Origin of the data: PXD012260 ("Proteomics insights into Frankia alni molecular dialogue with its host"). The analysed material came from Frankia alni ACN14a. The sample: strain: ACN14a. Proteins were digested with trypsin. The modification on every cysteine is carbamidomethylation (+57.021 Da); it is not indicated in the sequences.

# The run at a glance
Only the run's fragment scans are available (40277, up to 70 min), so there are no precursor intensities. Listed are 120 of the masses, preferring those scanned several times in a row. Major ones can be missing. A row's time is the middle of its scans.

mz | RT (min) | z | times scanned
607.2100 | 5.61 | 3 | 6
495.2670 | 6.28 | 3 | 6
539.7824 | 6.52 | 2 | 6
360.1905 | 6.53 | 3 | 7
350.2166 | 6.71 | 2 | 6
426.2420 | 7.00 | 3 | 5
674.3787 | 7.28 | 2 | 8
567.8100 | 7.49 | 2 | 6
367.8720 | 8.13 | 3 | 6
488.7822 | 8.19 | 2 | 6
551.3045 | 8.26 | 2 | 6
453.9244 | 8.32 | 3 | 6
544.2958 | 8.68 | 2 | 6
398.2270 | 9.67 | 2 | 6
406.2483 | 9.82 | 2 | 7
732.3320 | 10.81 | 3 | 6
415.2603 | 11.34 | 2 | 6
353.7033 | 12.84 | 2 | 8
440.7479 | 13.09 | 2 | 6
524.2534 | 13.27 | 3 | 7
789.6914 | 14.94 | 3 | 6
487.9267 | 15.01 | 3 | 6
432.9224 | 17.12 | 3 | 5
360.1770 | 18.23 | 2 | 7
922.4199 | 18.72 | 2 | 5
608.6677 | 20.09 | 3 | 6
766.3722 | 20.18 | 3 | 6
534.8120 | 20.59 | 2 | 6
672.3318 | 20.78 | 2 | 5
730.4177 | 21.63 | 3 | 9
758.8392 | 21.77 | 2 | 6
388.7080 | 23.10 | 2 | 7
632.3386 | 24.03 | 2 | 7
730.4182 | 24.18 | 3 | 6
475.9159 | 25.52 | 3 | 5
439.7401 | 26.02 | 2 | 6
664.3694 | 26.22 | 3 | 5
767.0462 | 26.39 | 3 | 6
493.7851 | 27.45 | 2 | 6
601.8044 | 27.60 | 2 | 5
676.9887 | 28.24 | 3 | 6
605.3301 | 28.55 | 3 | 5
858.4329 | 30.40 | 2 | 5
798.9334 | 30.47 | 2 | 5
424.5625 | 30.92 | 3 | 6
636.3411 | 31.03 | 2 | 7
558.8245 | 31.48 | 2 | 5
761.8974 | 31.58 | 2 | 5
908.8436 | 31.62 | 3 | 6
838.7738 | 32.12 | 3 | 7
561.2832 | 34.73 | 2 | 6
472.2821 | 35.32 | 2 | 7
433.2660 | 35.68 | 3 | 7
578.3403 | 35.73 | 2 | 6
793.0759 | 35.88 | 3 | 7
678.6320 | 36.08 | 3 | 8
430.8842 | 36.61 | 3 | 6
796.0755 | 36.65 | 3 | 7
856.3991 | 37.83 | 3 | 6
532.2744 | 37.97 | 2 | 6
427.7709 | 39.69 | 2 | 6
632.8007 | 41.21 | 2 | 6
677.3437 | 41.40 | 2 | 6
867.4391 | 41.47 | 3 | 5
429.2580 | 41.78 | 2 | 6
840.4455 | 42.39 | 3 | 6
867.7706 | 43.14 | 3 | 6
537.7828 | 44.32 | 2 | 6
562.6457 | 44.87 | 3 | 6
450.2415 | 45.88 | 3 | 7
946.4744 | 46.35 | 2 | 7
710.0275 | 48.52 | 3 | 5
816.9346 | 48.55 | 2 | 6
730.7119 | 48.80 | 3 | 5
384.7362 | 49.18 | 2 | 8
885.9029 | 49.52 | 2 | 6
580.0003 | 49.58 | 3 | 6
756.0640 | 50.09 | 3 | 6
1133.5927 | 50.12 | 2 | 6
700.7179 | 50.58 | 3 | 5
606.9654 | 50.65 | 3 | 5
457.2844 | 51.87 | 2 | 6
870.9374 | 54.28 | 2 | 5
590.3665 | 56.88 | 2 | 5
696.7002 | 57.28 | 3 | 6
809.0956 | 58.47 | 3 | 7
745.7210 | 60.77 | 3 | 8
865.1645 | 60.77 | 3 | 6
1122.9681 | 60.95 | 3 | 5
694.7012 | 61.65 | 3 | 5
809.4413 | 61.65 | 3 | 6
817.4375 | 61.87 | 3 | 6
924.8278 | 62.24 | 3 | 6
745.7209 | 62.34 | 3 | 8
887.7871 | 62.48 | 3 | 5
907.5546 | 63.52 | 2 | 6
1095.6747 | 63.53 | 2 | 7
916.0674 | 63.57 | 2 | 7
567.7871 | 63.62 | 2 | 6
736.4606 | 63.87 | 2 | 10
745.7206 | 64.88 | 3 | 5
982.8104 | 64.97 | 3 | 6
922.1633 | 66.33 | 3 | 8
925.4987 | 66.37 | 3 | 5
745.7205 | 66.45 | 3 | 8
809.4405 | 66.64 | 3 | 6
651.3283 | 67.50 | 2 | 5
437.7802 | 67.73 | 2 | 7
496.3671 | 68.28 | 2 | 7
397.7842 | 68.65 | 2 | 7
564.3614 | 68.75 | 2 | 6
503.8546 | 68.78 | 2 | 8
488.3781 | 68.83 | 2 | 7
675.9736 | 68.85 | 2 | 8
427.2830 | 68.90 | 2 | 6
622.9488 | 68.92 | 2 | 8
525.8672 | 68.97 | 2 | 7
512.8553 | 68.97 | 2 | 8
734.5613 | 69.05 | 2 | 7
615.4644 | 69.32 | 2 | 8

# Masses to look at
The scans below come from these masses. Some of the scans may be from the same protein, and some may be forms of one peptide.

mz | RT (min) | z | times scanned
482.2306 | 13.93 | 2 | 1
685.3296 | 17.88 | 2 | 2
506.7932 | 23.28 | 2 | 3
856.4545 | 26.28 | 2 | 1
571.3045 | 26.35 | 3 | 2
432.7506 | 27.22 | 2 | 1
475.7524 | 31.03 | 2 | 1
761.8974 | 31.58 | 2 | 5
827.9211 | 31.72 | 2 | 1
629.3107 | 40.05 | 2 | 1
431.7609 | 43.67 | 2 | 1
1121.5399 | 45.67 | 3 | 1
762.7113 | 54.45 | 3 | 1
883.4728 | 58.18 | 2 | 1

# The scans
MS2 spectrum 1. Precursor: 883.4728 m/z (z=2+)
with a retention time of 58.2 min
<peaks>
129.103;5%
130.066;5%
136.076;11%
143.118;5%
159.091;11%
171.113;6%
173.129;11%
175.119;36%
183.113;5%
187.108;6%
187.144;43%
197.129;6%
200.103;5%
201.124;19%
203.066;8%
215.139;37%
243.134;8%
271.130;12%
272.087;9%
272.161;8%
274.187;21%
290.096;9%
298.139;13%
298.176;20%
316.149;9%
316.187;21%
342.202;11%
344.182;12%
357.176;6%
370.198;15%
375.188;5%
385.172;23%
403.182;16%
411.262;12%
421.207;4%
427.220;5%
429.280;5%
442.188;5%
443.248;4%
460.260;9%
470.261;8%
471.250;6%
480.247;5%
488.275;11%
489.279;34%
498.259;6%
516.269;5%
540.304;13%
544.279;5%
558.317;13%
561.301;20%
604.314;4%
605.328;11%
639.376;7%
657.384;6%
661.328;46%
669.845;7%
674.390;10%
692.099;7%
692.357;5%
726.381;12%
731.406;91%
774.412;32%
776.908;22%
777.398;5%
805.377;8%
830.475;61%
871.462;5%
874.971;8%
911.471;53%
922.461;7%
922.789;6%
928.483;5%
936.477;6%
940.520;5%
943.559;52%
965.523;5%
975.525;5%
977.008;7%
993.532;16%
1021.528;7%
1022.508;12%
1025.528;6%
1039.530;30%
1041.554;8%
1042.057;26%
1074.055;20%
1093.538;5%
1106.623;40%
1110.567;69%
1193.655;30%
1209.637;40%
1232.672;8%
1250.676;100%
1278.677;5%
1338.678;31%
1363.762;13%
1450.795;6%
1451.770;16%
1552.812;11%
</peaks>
Peak annotations:
175.119 → y1+ +R
274.187 → y2+ +V
561.301 → y5+ +TGE
674.390 → y6+ +L
731.406 → y7+ +G
830.475 → y8+ +V
943.559 → y9+ +L
1106.623 → y10+ +Y
1193.655 → y11+ +S
1250.676 → y12+ +G
1363.762 → y13+ +L
1450.795 → y14+ +S
201.124 → b2+ +LS
316.149 → b3+ +D
403.182 → b4+ +S
516.269 → b5+ +L
936.477 → b9+
544.279 → y5-NH3+
1232.672 → y12-H2O+
774.412 → y15-H2O++
183.113 → b2-H2O+
298.139 → b3-H2O+
385.172 → b4-H2O+
498.259 → b5-H2O+
805.377 → b8-H2O+
173.129 → a2+
375.188 → a4+
488.275 → a5+
143.118 → int(LG-CO)
171.113 → int(LG)
187.144 → int(LT-CO)
197.129 → int(LT-H2O)
203.066 → int(SD)
215.139 → int(LT)
272.087 → int(SDS-H2O)
272.161 → int(GLT)
290.096 → int(SDS)
421.207 → int(LGSY)
136.076 → imm(Y)
Call: LSDSLGSYLVGLTGEVR
Estimated probability: 0.99
Also possible: none close

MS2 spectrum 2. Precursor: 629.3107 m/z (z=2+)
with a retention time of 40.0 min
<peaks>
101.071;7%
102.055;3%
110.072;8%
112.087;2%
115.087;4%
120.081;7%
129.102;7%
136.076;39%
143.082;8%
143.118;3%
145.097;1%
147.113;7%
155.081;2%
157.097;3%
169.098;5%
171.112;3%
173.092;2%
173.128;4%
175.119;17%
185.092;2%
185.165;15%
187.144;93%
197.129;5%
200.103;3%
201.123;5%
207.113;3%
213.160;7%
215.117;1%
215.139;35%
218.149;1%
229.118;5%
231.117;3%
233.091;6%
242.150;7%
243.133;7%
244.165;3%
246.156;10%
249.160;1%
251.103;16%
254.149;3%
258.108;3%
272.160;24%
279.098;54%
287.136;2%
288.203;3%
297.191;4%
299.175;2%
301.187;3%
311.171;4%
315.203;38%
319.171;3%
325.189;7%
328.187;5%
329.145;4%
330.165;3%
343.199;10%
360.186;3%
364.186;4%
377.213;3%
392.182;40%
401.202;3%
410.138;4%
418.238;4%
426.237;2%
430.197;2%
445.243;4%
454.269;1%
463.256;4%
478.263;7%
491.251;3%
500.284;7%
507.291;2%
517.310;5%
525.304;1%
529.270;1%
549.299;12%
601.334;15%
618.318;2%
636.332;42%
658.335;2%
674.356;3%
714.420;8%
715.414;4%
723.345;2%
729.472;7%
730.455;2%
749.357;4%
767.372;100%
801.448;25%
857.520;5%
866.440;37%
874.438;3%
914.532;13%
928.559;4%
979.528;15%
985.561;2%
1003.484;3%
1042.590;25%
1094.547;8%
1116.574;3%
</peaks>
Peak annotations:
175.119 → y1+ +R
377.213 → y3+ +TT
478.263 → y4+ +T
549.299 → y5+ +A
636.332 → y6+ +S
767.372 → y7+ +M
866.440 → y8+ +V
979.528 → y9+ +L
1094.547 → y10+ +D
279.098 → b2+ +YD
392.182 → b3+ +L
491.251 → b4+ +V
360.186 → y3-NH3+
618.318 → y6-H2O+
749.357 → y7-H2O+
251.103 → a2+
364.186 → a3+
463.256 → a4+
145.097 → int(AT-CO)
155.081 → int(AT-H2O)
173.092 → int(AT)
185.165 → int(LV-CO)
201.123 → int(DL-CO)
213.160 → int(LV)
229.118 → int(DL)
231.117 → int(VM)
328.187 → int(DLV)
112.087 → imm(R-NH3)
136.076 → imm(Y)
Call: YDLVMSATTTR
Estimated probability: 0.99
Also possible: none close
Probable second peptide in the scan: TLGALSITGQPAK (2+), giving y1+ 147.113, b2+ 215.139, y2+ 218.149, b3+ 272.160, y3+ 315.203, b4+ 343.199, y5+ 500.284, y6+ 601.334, y7+ 714.420, y8+ 801.448, y9+ 914.532, y10+ 985.561, y11+ 1042.590

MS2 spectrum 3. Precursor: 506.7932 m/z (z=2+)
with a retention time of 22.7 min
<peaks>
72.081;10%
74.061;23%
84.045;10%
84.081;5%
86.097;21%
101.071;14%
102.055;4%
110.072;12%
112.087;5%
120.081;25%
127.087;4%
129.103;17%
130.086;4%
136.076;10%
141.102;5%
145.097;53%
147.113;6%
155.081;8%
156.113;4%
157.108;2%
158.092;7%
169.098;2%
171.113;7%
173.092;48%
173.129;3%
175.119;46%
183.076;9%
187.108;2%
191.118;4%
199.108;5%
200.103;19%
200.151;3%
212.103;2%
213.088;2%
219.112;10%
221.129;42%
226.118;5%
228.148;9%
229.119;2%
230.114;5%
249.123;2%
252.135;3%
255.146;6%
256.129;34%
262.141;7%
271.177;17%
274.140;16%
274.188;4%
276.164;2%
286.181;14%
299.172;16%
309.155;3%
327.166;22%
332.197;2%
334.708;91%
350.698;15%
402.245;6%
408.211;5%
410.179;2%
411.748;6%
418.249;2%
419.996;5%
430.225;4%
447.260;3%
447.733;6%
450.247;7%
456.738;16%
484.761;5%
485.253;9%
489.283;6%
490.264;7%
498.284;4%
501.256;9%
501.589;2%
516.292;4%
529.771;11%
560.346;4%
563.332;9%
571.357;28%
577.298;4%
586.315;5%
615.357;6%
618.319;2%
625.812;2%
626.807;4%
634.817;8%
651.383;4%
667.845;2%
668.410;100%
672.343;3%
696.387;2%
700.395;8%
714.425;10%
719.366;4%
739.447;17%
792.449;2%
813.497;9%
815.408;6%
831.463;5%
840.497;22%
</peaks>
Peak annotations:
175.119 → y1+ +R
276.164 → y2+ +T
571.357 → y5+ +PVV
286.181 → y5++
668.410 → y6+ +P
334.708 → y6++
739.447 → y7+ +A
840.497 → y8+ +T
173.092 → b2+ +TA
274.140 → b3+ +T
157.108 → y1-H2O+
158.092 → y1-NH3+
651.383 → y6-NH3+
411.748 → y8-H2O++
447.260 → y9-H2O++
155.081 → b2-H2O+
256.129 → b3-H2O+
327.166 → b4-H2O+
74.061 → a1+
145.097 → a2+
498.284 → precursor-NH3++
141.102 → int(AP-CO)
169.098 → int(AP)
72.081 → imm(V)
112.087 → imm(R-NH3)
Call: TATAPPVVTR
Estimated probability: 0.99
Also possible: none close

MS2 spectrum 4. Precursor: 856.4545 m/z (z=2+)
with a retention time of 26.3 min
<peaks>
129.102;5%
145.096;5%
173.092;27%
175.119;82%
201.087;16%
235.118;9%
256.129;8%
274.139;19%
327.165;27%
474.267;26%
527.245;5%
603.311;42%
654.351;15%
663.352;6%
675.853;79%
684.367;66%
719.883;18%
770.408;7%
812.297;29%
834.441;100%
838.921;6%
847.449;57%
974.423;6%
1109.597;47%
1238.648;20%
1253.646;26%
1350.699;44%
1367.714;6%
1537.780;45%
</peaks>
Compared with scan 3, the neutral mass is about 699.32 Da heavier. Shared peaks include that scan's b2+, b3+ and y1+. Shifted by that mass, divided by the ion's charge: that scan's y6+ to 1367.714 (y12+ here), y6++ to 684.367 (y12++ here).
Peak annotations:
175.119 → y1+ +R
474.267 → y4+ +VAE
603.311 → y5+ +E
1367.714 → y12+
684.367 → y12++
719.883 → y13++ +A
770.408 → y14++ +T
173.092 → b2+ +TA
274.139 → b3+ +T
1109.597 → b11+
1238.648 → b12+ +E
1537.780 → b15+ +VAE
1253.646 → y11-NH3+
1350.699 → y12-NH3+
675.853 → y12-NH3++
256.129 → b3-H2O+
327.165 → b4-H2O+
145.096 → a2+
847.449 → precursor-H2O++
201.087 → int(AE)
Call: TATAPPVVTRDEVAER
Estimated probability: 0.90
Also possible: none close

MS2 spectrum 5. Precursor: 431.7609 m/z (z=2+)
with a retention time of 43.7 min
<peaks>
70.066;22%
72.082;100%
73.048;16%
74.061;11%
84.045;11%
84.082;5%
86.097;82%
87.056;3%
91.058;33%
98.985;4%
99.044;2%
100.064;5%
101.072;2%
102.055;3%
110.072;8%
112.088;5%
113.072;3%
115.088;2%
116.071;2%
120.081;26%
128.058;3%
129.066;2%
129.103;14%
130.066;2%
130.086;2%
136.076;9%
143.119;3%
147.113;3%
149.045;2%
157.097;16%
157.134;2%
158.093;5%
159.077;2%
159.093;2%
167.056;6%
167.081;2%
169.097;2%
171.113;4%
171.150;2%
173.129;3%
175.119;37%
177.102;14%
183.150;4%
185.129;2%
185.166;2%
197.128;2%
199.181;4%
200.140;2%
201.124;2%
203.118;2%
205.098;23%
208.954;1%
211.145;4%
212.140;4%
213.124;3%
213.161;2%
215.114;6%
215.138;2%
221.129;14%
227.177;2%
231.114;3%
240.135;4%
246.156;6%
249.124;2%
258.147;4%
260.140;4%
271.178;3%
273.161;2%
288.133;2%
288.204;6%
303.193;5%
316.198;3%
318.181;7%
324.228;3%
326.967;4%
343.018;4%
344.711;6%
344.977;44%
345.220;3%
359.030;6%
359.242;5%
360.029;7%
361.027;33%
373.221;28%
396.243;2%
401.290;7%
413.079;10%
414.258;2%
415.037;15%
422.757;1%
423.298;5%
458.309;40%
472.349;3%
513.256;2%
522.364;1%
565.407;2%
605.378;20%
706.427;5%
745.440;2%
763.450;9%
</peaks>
Peak annotations:
175.119 → y1+ +R
288.204 → y2+ +I
401.290 → y3+ +L
458.309 → y4+ +G
605.378 → y5+ +F
303.193 → y5++
706.427 → y6+ +T
763.450 → y7+ +G
157.097 → b2+ +VG
258.147 → b3+ +T
158.093 → y1-NH3+
271.178 → y2-NH3+
344.711 → y6-H2O++
745.440 → y7-H2O+
373.221 → y7-H2O++
240.135 → b3-H2O+
129.103 → a2+
422.757 → precursor-H2O++
143.119 → int(GL-CO)
159.077 → int(GT)
171.113 → int(GL)
177.102 → int(FG-CO)
199.181 → int(LI-CO)
205.098 → int(FG)
221.129 → int(TF-CO)
227.177 → int(LI)
231.114 → int(TF-H2O)
249.124 → int(TF)
318.181 → int(FGL)
72.082 → imm(V)
74.061 → imm(T)
86.097 → imm(L/I)
112.088 → imm(R-NH3)
120.081 → imm(F)
Call: VGTFGLIR
Estimated probability: 0.99
Also possible: none close

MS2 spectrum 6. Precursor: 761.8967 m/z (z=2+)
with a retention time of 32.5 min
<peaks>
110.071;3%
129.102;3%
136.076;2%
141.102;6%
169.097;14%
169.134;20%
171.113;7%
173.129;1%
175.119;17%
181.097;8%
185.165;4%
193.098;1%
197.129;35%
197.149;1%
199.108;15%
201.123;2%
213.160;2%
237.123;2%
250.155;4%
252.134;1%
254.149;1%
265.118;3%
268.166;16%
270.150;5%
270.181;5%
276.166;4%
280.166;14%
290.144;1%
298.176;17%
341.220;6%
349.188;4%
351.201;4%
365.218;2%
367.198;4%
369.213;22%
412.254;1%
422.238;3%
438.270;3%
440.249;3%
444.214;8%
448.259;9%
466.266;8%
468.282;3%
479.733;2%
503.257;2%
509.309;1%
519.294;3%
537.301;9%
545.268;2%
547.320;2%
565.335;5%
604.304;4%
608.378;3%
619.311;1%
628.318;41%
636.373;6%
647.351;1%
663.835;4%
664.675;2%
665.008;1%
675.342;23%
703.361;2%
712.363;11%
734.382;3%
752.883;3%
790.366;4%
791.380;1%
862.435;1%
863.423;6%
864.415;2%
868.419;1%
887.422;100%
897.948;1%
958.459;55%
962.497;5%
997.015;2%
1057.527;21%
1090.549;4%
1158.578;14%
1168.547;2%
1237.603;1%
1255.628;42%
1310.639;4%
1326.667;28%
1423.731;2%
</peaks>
Peak annotations:
175.119 → y1+ +R
290.144 → y2+ +D
503.257 → y5+ +GGV
604.304 → y6+ +T
675.342 → y7+ +A
790.366 → y8+ +D
887.422 → y9+ +P
444.214 → y9++
958.459 → y10+ +A
479.733 → y10++
1057.527 → y11+ +V
1158.578 → y12+ +T
1255.628 → y13+ +P
628.318 → y13++
1326.667 → y14+ +A
663.835 → y14++
712.363 → y15++ +P
197.129 → b2+ +VP
268.166 → b3+ +A
365.218 → b4+ +P
466.266 → b5+ +T
565.335 → b6+ +V
636.373 → b7+ +A
619.311 → y13-H2O++
703.361 → y15-H2O++
250.155 → b3-H2O+
448.259 → b5-H2O+
547.320 → b6-H2O+
169.134 → a2+
438.270 → a5+
608.378 → a7+
141.102 → int(PA-CO)
169.097 → int(PA)
171.113 → int(VA)
173.129 → int(TV-CO)
181.097 → int(PT-H2O)
199.108 → int(PT)
201.123 → int(TV)
280.166 → int(PTV-H2O)
298.176 → int(PTV)
367.198 → int(PAPT)
369.213 → int(APTV)
537.301 → int(PAPTVA)
Call: VPAPTVAPDATGGVDR
Estimated probability: 0.99
Also possible: none close

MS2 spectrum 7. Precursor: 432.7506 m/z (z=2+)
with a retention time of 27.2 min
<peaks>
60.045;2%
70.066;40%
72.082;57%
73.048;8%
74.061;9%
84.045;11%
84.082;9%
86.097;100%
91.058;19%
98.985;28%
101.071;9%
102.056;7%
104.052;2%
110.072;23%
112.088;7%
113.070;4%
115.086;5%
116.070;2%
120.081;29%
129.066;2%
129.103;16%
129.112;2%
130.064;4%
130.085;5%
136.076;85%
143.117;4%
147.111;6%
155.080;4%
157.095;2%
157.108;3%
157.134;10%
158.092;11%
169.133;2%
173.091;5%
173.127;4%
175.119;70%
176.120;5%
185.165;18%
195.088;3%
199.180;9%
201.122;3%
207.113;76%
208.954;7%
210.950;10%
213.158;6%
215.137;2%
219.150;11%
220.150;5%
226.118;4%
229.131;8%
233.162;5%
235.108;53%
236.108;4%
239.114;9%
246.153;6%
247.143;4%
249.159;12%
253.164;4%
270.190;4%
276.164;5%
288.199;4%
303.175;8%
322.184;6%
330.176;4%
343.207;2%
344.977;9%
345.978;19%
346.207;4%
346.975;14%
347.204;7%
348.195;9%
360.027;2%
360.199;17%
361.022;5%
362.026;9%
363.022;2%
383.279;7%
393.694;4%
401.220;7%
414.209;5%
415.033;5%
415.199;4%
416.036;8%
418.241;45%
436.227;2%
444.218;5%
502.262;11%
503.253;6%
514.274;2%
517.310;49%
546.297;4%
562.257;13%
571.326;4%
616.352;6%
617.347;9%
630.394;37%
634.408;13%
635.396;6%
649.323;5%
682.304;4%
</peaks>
Peak annotations:
175.119 → y1+ +R
246.153 → y2+ +A
347.204 → y3+ +T
418.241 → y4+ +A
517.310 → y5+ +V
630.394 → y6+ +L
235.108 → b2+ +AY
348.195 → b3+ +L
157.108 → y1-H2O+
158.092 → y1-NH3+
229.131 → y2-NH3+
207.113 → a2+
155.080 → int(AT-H2O)
173.091 → int(AT)
185.165 → int(LV-CO)
213.158 → int(LV)
72.082 → imm(V)
74.061 → imm(T)
86.097 → imm(L/I)
112.088 → imm(R-NH3)
129.112 → imm(R)
136.076 → imm(Y)
176.120 → y1+ 13C
236.108 → b2+ 13C
Call: AYLVATAR
Estimated probability: 0.99
Also possible: none close

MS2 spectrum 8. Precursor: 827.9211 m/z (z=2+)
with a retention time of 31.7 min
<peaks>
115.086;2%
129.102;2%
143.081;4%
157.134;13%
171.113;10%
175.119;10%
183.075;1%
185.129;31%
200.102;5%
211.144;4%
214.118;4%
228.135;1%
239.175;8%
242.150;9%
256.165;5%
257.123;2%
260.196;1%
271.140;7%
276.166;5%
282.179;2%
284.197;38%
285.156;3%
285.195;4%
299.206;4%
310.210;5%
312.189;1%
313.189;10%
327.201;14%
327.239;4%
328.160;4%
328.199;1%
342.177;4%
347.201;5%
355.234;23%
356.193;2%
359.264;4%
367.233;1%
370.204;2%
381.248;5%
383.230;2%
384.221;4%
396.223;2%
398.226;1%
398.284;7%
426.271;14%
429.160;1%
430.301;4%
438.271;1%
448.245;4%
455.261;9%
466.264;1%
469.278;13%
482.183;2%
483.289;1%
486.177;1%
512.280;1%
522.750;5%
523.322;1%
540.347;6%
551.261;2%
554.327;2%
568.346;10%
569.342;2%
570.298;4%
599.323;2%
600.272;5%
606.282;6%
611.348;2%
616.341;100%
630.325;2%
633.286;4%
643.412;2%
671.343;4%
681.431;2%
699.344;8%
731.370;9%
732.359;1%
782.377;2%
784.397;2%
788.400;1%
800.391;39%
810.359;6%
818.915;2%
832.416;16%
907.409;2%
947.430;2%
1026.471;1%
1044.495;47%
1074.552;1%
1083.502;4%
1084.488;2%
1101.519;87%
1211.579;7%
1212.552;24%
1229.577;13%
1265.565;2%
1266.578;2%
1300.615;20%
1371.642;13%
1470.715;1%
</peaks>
Peak annotations:
175.119 → y1+ +R
276.166 → y2+ +T
347.201 → y3+ +A
448.245 → y4+ +T
616.341 → y6+ +PA
731.370 → y7+ +D
832.416 → y8+ +T
1044.495 → y10+ +PD
522.750 → y10++
1101.519 → y11+ +G
551.261 → y11++
1229.577 → y12+ +Q
1300.615 → y13+ +A
1371.642 → y14+ +A
1470.715 → y15+ +V
185.129 → b2+ +AL
284.197 → b3+ +V
355.234 → b4+ +A
426.271 → b5+ +A
554.327 → b6+ +Q
611.348 → b7+ +G
599.323 → y6-NH3+
1083.502 → y11-H2O+
1084.488 → y11-NH3+
1211.579 → y12-H2O+
1212.552 → y12-NH3+
606.282 → y12-H2O++
157.134 → a2+
327.239 → a4+
818.915 → precursor-H2O++
115.086 → int(AA-CO)
143.081 → int(AA)
171.113 → int(VA)
200.102 → int(AQ)
242.150 → int(VAA)
257.123 → int(AQG)
271.140 → int(AAQ)
328.160 → int(AAQG)
429.160 → int(PDTD)
Call: ALVAAQGPDTDPATATR
Estimated probability: 0.99
Also possible: none close

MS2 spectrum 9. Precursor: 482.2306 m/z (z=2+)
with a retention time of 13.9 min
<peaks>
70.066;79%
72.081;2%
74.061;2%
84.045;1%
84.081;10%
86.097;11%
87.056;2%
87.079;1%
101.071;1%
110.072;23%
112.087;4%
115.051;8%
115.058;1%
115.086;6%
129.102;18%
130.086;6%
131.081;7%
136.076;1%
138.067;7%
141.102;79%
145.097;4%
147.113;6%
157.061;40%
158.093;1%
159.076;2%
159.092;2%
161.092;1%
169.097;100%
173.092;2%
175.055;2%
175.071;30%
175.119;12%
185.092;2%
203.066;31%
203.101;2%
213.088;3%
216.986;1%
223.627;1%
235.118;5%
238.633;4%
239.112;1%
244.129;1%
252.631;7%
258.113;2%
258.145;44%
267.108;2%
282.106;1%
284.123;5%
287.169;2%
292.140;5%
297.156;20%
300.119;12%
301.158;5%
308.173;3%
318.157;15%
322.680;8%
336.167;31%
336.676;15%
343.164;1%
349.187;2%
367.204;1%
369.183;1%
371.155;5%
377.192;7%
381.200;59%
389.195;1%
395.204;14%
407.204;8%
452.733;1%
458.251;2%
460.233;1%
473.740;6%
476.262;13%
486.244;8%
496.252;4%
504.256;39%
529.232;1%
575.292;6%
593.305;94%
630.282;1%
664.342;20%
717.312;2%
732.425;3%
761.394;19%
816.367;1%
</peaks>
Peak annotations:
161.092 → y2+ +AA
258.145 → y3+ +P
395.204 → y4+ +H
496.252 → y5+ +T
593.305 → y6+ +P
297.156 → y6++
664.342 → y7+ +A
761.394 → y8+ +P
381.200 → y8++
203.066 → b2+ +SD
300.119 → b3+ +P
371.155 → b4+ +A
377.192 → y4-H2O+
575.292 → y6-H2O+
282.106 → b3-H2O+
175.071 → a2+
343.164 → a4+
141.102 → int(PA-CO)
169.097 → int(PA)
185.092 → int(DP-CO)
213.088 → int(DP)
235.118 → int(HP)
239.112 → int(TH)
284.123 → int(DPA)
318.157 → int(PTH-H2O)
336.167 → int(PTH)
407.204 → int(APTH)
504.256 → int(PAPTH)
70.066 → imm(P)
74.061 → imm(T)
110.072 → imm(H)
Call: SDPAPTHPAA
Estimated probability: 0.99
Also possible: none close

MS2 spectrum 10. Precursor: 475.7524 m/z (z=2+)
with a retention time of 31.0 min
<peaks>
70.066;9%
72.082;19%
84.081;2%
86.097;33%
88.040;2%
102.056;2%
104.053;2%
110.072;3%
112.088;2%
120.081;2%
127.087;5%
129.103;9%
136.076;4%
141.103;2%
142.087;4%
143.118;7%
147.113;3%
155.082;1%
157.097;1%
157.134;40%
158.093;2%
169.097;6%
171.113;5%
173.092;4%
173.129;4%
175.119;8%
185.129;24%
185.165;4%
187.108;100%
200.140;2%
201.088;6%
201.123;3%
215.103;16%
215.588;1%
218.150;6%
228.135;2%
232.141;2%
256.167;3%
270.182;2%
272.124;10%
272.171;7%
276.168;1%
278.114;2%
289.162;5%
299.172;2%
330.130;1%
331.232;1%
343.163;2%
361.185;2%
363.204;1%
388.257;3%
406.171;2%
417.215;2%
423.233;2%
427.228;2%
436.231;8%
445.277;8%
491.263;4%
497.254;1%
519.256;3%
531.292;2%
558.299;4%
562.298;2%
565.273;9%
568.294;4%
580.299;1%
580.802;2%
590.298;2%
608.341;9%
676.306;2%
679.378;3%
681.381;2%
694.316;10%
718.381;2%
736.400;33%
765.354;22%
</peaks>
Peak annotations:
147.113 → y1+ +K
218.150 → y2+ +A
331.232 → y3+ +L
388.257 → y4+ +G
445.277 → y5+ +G
608.341 → y6+ +Y
679.378 → y7+ +A
736.400 → y8+ +G
215.103 → b2+ +DV
272.124 → b3+ +G
343.163 → b4+ +A
129.103 → y1-H2O+
200.140 → y2-H2O+
201.123 → y2-NH3+
88.040 → a1+
187.108 → a2+
143.118 → int(GL-CO)
157.097 → int(VG)
171.113 → int(GL)
228.135 → int(VGA)
278.114 → int(YGG)
299.172 → int(GGLA)
72.082 → imm(V)
84.081 → imm(K-NH3)
86.097 → imm(L/I)
136.076 → imm(Y)
Call: DVGAYGGLAK
Estimated probability: 0.99
Also possible: none close
Probable second peptide in the scan: ALAEEFGGR (2+), giving y1+ 175.119, b2+ 185.129, y2+ 232.141, b3+ 256.167, y3+ 289.162, y4+ 436.231, y5+ 565.273, y6+ 694.316, y7+ 765.354

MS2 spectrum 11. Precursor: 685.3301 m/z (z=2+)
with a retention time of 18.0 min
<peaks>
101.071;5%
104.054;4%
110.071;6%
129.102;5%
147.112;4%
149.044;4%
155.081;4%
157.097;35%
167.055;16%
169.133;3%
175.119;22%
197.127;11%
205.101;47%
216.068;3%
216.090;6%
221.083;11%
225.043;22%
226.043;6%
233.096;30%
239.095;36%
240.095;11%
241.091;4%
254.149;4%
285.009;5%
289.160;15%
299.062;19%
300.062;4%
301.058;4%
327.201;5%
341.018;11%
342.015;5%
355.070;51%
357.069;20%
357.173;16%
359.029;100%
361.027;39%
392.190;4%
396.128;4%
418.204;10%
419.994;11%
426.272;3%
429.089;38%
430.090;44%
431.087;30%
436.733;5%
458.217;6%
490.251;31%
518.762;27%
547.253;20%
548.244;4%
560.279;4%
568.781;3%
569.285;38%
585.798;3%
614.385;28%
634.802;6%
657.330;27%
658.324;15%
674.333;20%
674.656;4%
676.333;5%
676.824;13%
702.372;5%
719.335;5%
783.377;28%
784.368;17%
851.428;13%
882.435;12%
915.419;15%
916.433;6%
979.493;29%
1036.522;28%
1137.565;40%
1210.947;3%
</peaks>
Peak annotations:
175.119 → y1+ +R
289.160 → y2+ +N
418.204 → y3+ +E
547.253 → y4+ +E
783.377 → y6+ +VH
392.190 → y6++
882.435 → y7+ +V
979.493 → y8+ +P
490.251 → y8++
1036.522 → y9+ +G
518.762 → y9++
1137.565 → y10+ +T
569.285 → y10++
634.802 → y11++ +M
233.096 → b2+ +TM
560.279 → y10-H2O++
205.101 → a2+
676.824 → precursor-NH3++
254.149 → int(GPV)
104.054 → imm(M)
110.071 → imm(H)
Call: TMTGPVVHEENR
Estimated probability: 0.99
Also possible: none close

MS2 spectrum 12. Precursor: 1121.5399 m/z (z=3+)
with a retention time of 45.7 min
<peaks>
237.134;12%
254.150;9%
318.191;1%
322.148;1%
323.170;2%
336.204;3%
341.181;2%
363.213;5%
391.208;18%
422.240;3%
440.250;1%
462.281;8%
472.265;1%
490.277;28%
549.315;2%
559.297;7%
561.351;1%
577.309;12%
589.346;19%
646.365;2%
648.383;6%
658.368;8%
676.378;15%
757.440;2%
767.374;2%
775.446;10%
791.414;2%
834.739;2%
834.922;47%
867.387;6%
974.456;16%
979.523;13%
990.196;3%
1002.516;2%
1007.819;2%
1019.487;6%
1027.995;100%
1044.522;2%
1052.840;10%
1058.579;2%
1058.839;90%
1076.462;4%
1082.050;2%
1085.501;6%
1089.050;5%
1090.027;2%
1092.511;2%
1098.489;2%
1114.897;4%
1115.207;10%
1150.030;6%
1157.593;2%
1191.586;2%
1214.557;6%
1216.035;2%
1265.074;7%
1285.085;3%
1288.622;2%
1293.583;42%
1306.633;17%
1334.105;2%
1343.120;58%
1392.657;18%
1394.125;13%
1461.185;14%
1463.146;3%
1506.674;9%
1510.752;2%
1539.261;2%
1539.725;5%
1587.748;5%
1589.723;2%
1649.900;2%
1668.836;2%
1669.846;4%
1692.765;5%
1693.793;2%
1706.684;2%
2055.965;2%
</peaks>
Peak annotations:
767.374 → y7+
979.523 → y9+ +LV
791.414 → y14++
1668.836 → y15+ +S
834.922 → y15++
1027.995 → y19++
1085.501 → y20++ +D
1150.030 → y21++ +E
1214.557 → y22++ +E
1265.074 → y23++ +T
1293.583 → y24++ +G
1343.120 → y25++ +V
1392.657 → y26++ +V
1461.185 → y27++ +H
1587.748 → y30++ +PGV
1058.839 → y30+++
341.181 → b4+
440.250 → b5+ +V
577.309 → b6+ +H
676.378 → b7+ +V
775.446 → b8+ +V
1306.633 → b13+
1692.765 → b17+
974.456 → b20++ +SPA
1019.487 → y19-NH3++
1285.085 → y24-NH3++
1334.105 → y25-H2O++
323.170 → b4-H2O+
422.240 → b5-H2O+
559.297 → b6-H2O+
658.368 → b7-H2O+
757.440 → b8-H2O+
1288.622 → b13-H2O+
549.315 → a6+
648.383 → a7+
1115.207 → precursor-NH3+++
237.134 → int(VH)
254.150 → int(VPG)
336.204 → int(VHV)
391.208 → int(ARY)
490.277 → int(PGVHV)
589.346 → int(PGVHVV)
1669.846 → y15+ 13C
Call: SVPGVHVVGTEEDPSSDSPARYDLVMSATTTR picked at isotope +2
Estimated probability: 0.99
Also possible: none close

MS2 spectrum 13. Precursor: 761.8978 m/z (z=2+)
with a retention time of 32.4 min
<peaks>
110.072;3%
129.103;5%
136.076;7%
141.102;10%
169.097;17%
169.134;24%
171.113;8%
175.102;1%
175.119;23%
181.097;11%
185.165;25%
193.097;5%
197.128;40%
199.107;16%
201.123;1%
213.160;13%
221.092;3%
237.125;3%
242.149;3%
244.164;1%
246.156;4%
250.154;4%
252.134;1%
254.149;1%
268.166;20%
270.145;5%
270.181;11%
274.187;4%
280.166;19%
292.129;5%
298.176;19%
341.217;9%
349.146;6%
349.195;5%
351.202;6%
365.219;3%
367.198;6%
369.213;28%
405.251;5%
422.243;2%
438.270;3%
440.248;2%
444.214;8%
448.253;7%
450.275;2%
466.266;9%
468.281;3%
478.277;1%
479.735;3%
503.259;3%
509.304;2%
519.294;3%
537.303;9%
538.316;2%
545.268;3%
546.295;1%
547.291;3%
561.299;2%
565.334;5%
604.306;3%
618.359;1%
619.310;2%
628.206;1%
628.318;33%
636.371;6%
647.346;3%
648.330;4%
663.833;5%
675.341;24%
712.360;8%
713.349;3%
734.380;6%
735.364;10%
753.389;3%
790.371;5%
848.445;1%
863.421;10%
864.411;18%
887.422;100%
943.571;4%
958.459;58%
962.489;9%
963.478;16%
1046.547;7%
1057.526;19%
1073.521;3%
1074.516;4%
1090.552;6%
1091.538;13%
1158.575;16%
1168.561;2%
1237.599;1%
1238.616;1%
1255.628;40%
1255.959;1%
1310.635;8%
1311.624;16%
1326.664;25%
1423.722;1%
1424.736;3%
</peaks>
Same precursor as scan 6 and at about the same time. Shared peaks include that scan's y10++, y11+, y12+, y13+, y13++, y14+, y14++ and y15++.
Peak annotations:
175.119 → y1+ +R
503.259 → y5+
604.306 → y6+ +T
675.341 → y7+ +A
790.371 → y8+ +D
887.422 → y9+ +P
444.214 → y9++
958.459 → y10+ +A
479.735 → y10++
1057.526 → y11+ +V
1158.575 → y12+ +T
1255.628 → y13+ +P
628.318 → y13++
1326.664 → y14+ +A
663.833 → y14++
1423.722 → y15+ +P
712.360 → y15++
197.128 → b2+ +VP
268.166 → b3+ +A
365.219 → b4+ +P
466.266 → b5+ +T
565.334 → b6+ +V
636.371 → b7+ +A
848.445 → b9+ +PD
619.310 → y13-H2O++
250.154 → b3-H2O+
448.253 → b5-H2O+
618.359 → b7-H2O+
169.134 → a2+
438.270 → a5+
753.389 → precursor-NH3++
141.102 → int(PA-CO)
169.097 → int(PA)
171.113 → int(VA)
181.097 → int(PT-H2O)
199.107 → int(PT)
201.123 → int(TV)
252.134 → int(APT-H2O)
270.145 → int(APT)
280.166 → int(PTV-H2O)
298.176 → int(PTV)
367.198 → int(PAPT)
369.213 → int(APTV)
537.303 → int(PAPTVA)
Call: VPAPTVAPDATGGVDR
Estimated probability: 0.99
Also possible: none close

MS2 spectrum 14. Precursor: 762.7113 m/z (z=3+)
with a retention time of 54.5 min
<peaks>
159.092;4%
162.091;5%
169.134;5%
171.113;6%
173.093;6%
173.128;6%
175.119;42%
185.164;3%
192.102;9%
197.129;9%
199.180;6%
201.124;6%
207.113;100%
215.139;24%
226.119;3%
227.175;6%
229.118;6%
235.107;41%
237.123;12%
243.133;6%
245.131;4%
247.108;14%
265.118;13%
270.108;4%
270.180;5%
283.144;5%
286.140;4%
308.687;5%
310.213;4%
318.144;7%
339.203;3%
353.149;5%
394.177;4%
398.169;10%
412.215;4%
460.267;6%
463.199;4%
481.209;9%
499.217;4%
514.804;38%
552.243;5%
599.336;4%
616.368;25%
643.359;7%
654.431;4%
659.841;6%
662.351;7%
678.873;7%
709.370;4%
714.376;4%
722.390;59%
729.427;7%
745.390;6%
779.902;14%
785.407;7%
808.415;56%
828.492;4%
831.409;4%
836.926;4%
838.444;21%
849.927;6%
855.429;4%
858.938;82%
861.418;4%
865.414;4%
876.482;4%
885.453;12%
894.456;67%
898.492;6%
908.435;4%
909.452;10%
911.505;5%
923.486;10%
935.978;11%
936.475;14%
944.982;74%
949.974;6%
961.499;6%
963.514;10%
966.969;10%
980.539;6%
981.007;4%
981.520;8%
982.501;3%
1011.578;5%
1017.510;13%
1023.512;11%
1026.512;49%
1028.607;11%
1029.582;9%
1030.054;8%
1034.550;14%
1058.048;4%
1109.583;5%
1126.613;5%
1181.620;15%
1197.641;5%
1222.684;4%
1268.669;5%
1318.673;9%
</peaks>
Peak annotations:
175.119 → y1+ +R
460.267 → y3+ +WV
616.368 → y4+ +R
308.687 → y4++
1028.607 → y8+
514.804 → y8++
643.359 → y11++ +AAD
678.873 → y12++ +A
722.390 → y13++ +S
779.902 → y14++ +D
808.415 → y15++ +G
858.938 → y16++ +T
894.456 → y17++ +A
944.982 → y18++ +T
1026.512 → y19++ +Y
235.107 → b2+ +SF
398.169 → b3+ +Y
499.217 → b4+ +T
599.336 → y4-NH3+
785.407 → y6-NH3+
898.492 → y7-NH3+
1011.578 → y8-NH3+
1197.641 → y10-NH3+
1268.669 → y11-NH3+
849.927 → y16-H2O++
885.453 → y17-H2O++
935.978 → y18-H2O++
936.475 → y18-NH3++
1017.510 → y19-H2O++
481.209 → b4-H2O+
552.243 → b5-H2O+
207.113 → a2+
173.093 → int(TA)
199.180 → int(LL-CO)
201.124 → int(DL-CO)
227.175 → int(LL)
229.118 → int(DL)
237.123 → int(YT-CO)
247.108 → int(YT-H2O)
265.118 → int(YT)
159.092 → imm(W)
Call: SFYTATGDSAAADLLADRWVR
Estimated probability: 0.99
Also possible: none close

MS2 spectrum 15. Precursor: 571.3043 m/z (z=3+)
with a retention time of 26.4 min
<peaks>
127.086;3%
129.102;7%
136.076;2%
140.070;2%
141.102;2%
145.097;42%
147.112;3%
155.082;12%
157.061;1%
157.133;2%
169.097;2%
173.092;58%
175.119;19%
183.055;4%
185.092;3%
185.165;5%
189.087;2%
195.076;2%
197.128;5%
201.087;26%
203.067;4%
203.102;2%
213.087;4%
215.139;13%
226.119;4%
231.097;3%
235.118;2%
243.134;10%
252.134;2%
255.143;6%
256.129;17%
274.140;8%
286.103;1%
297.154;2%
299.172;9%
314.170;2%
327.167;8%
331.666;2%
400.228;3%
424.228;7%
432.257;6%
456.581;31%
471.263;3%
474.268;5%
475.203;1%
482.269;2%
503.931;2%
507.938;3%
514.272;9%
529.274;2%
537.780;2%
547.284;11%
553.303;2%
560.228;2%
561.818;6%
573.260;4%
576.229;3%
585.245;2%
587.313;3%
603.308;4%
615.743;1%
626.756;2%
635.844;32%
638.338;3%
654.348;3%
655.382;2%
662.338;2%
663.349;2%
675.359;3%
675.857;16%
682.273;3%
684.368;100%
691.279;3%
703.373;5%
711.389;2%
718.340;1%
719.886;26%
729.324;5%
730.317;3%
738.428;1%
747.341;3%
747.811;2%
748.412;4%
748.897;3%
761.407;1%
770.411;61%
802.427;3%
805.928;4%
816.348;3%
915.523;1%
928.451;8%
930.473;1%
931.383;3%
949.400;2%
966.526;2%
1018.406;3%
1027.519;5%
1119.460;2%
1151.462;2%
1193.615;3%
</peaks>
Same neutral mass as scan 4, in a different charge state and at about the same time. The peaks in common include that scan's b2+, b3+, y1+, y4+, y5+, y12++, y13++ and y14++.
Peak annotations:
175.119 → y1+ +R
474.268 → y4+ +VAE
603.308 → y5+ +E
718.340 → y6+ +D
537.780 → y9++ +VTR
587.313 → y10++ +V
635.844 → y11++ +P
684.368 → y12++ +P
719.886 → y13++ +A
770.411 → y14++ +T
805.928 → y15++ +A
173.092 → b2+ +TA
274.140 → b3+ +T
675.359 → y12-H2O++
675.857 → y12-NH3++
761.407 → y14-H2O++
155.082 → b2-H2O+
256.129 → b3-H2O+
327.167 → b4-H2O+
145.097 → a2+
141.102 → int(AP-CO)
169.097 → int(AP)
197.128 → int(PV)
201.087 → int(AE)
Call: TATAPPVVTRDEVAER
Estimated probability: 0.99
Also possible: none close

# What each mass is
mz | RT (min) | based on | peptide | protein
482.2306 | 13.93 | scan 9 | SDPAPTHPAA | nuoM
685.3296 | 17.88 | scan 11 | TMTGPVVHEENR | nuoM
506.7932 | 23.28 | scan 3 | TATAPPVVTR | nuoM
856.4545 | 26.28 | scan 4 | TATAPPVVTRDEVAER | nuoM
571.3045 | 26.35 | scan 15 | TATAPPVVTRDEVAER | nuoM
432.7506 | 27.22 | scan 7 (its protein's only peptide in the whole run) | AYLVATAR | ECF sub-family Sigma-70 factor (Q0RI92) (rests on one peptide)
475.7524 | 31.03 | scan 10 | DVGAYGGLAK | nuoM
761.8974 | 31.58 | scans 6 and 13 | VPAPTVAPDATGGVDR | nuoM
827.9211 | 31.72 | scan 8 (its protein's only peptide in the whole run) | ALVAAQGPDTDPATATR | Regulatory protein (Q0RTK2) (rests on one peptide)
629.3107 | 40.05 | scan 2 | YDLVMSATTTR | Lipoprotein (Q0RH27)
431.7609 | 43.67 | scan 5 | VGTFGLIR | nuoM
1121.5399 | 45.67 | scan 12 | SVPGVHVVGTEEDPSSDSPARYDLVMSATTTR picked at isotope +2 | Lipoprotein (Q0RH27)
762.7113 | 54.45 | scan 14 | SFYTATGDSAAADLLADRWVR | Lipoprotein (Q0RH27)
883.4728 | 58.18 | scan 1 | LSDSLGSYLVGLTGEVR | Lipoprotein (Q0RH27)

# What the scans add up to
- Scans 1, 2, 12 and 14: 4 peptides of Lipoprotein (FRAAL4565, Q0RH27). These scans cover residues 62-93, 119-139 and 156-172 of its 239 residues.
- Scans 3, 4, 5, 6, 9, 10, 11, 13 and 15: 7 peptides of NADH-quinone oxidoreductase chain M (NADH dehydrogenase I, chain M) (NDH-1, chain M) (nuoM, Q0RRV6). These scans cover residues 117-132, 170-185, 343-350, 447-456, 520-531 and 579-588 of its 610 residues.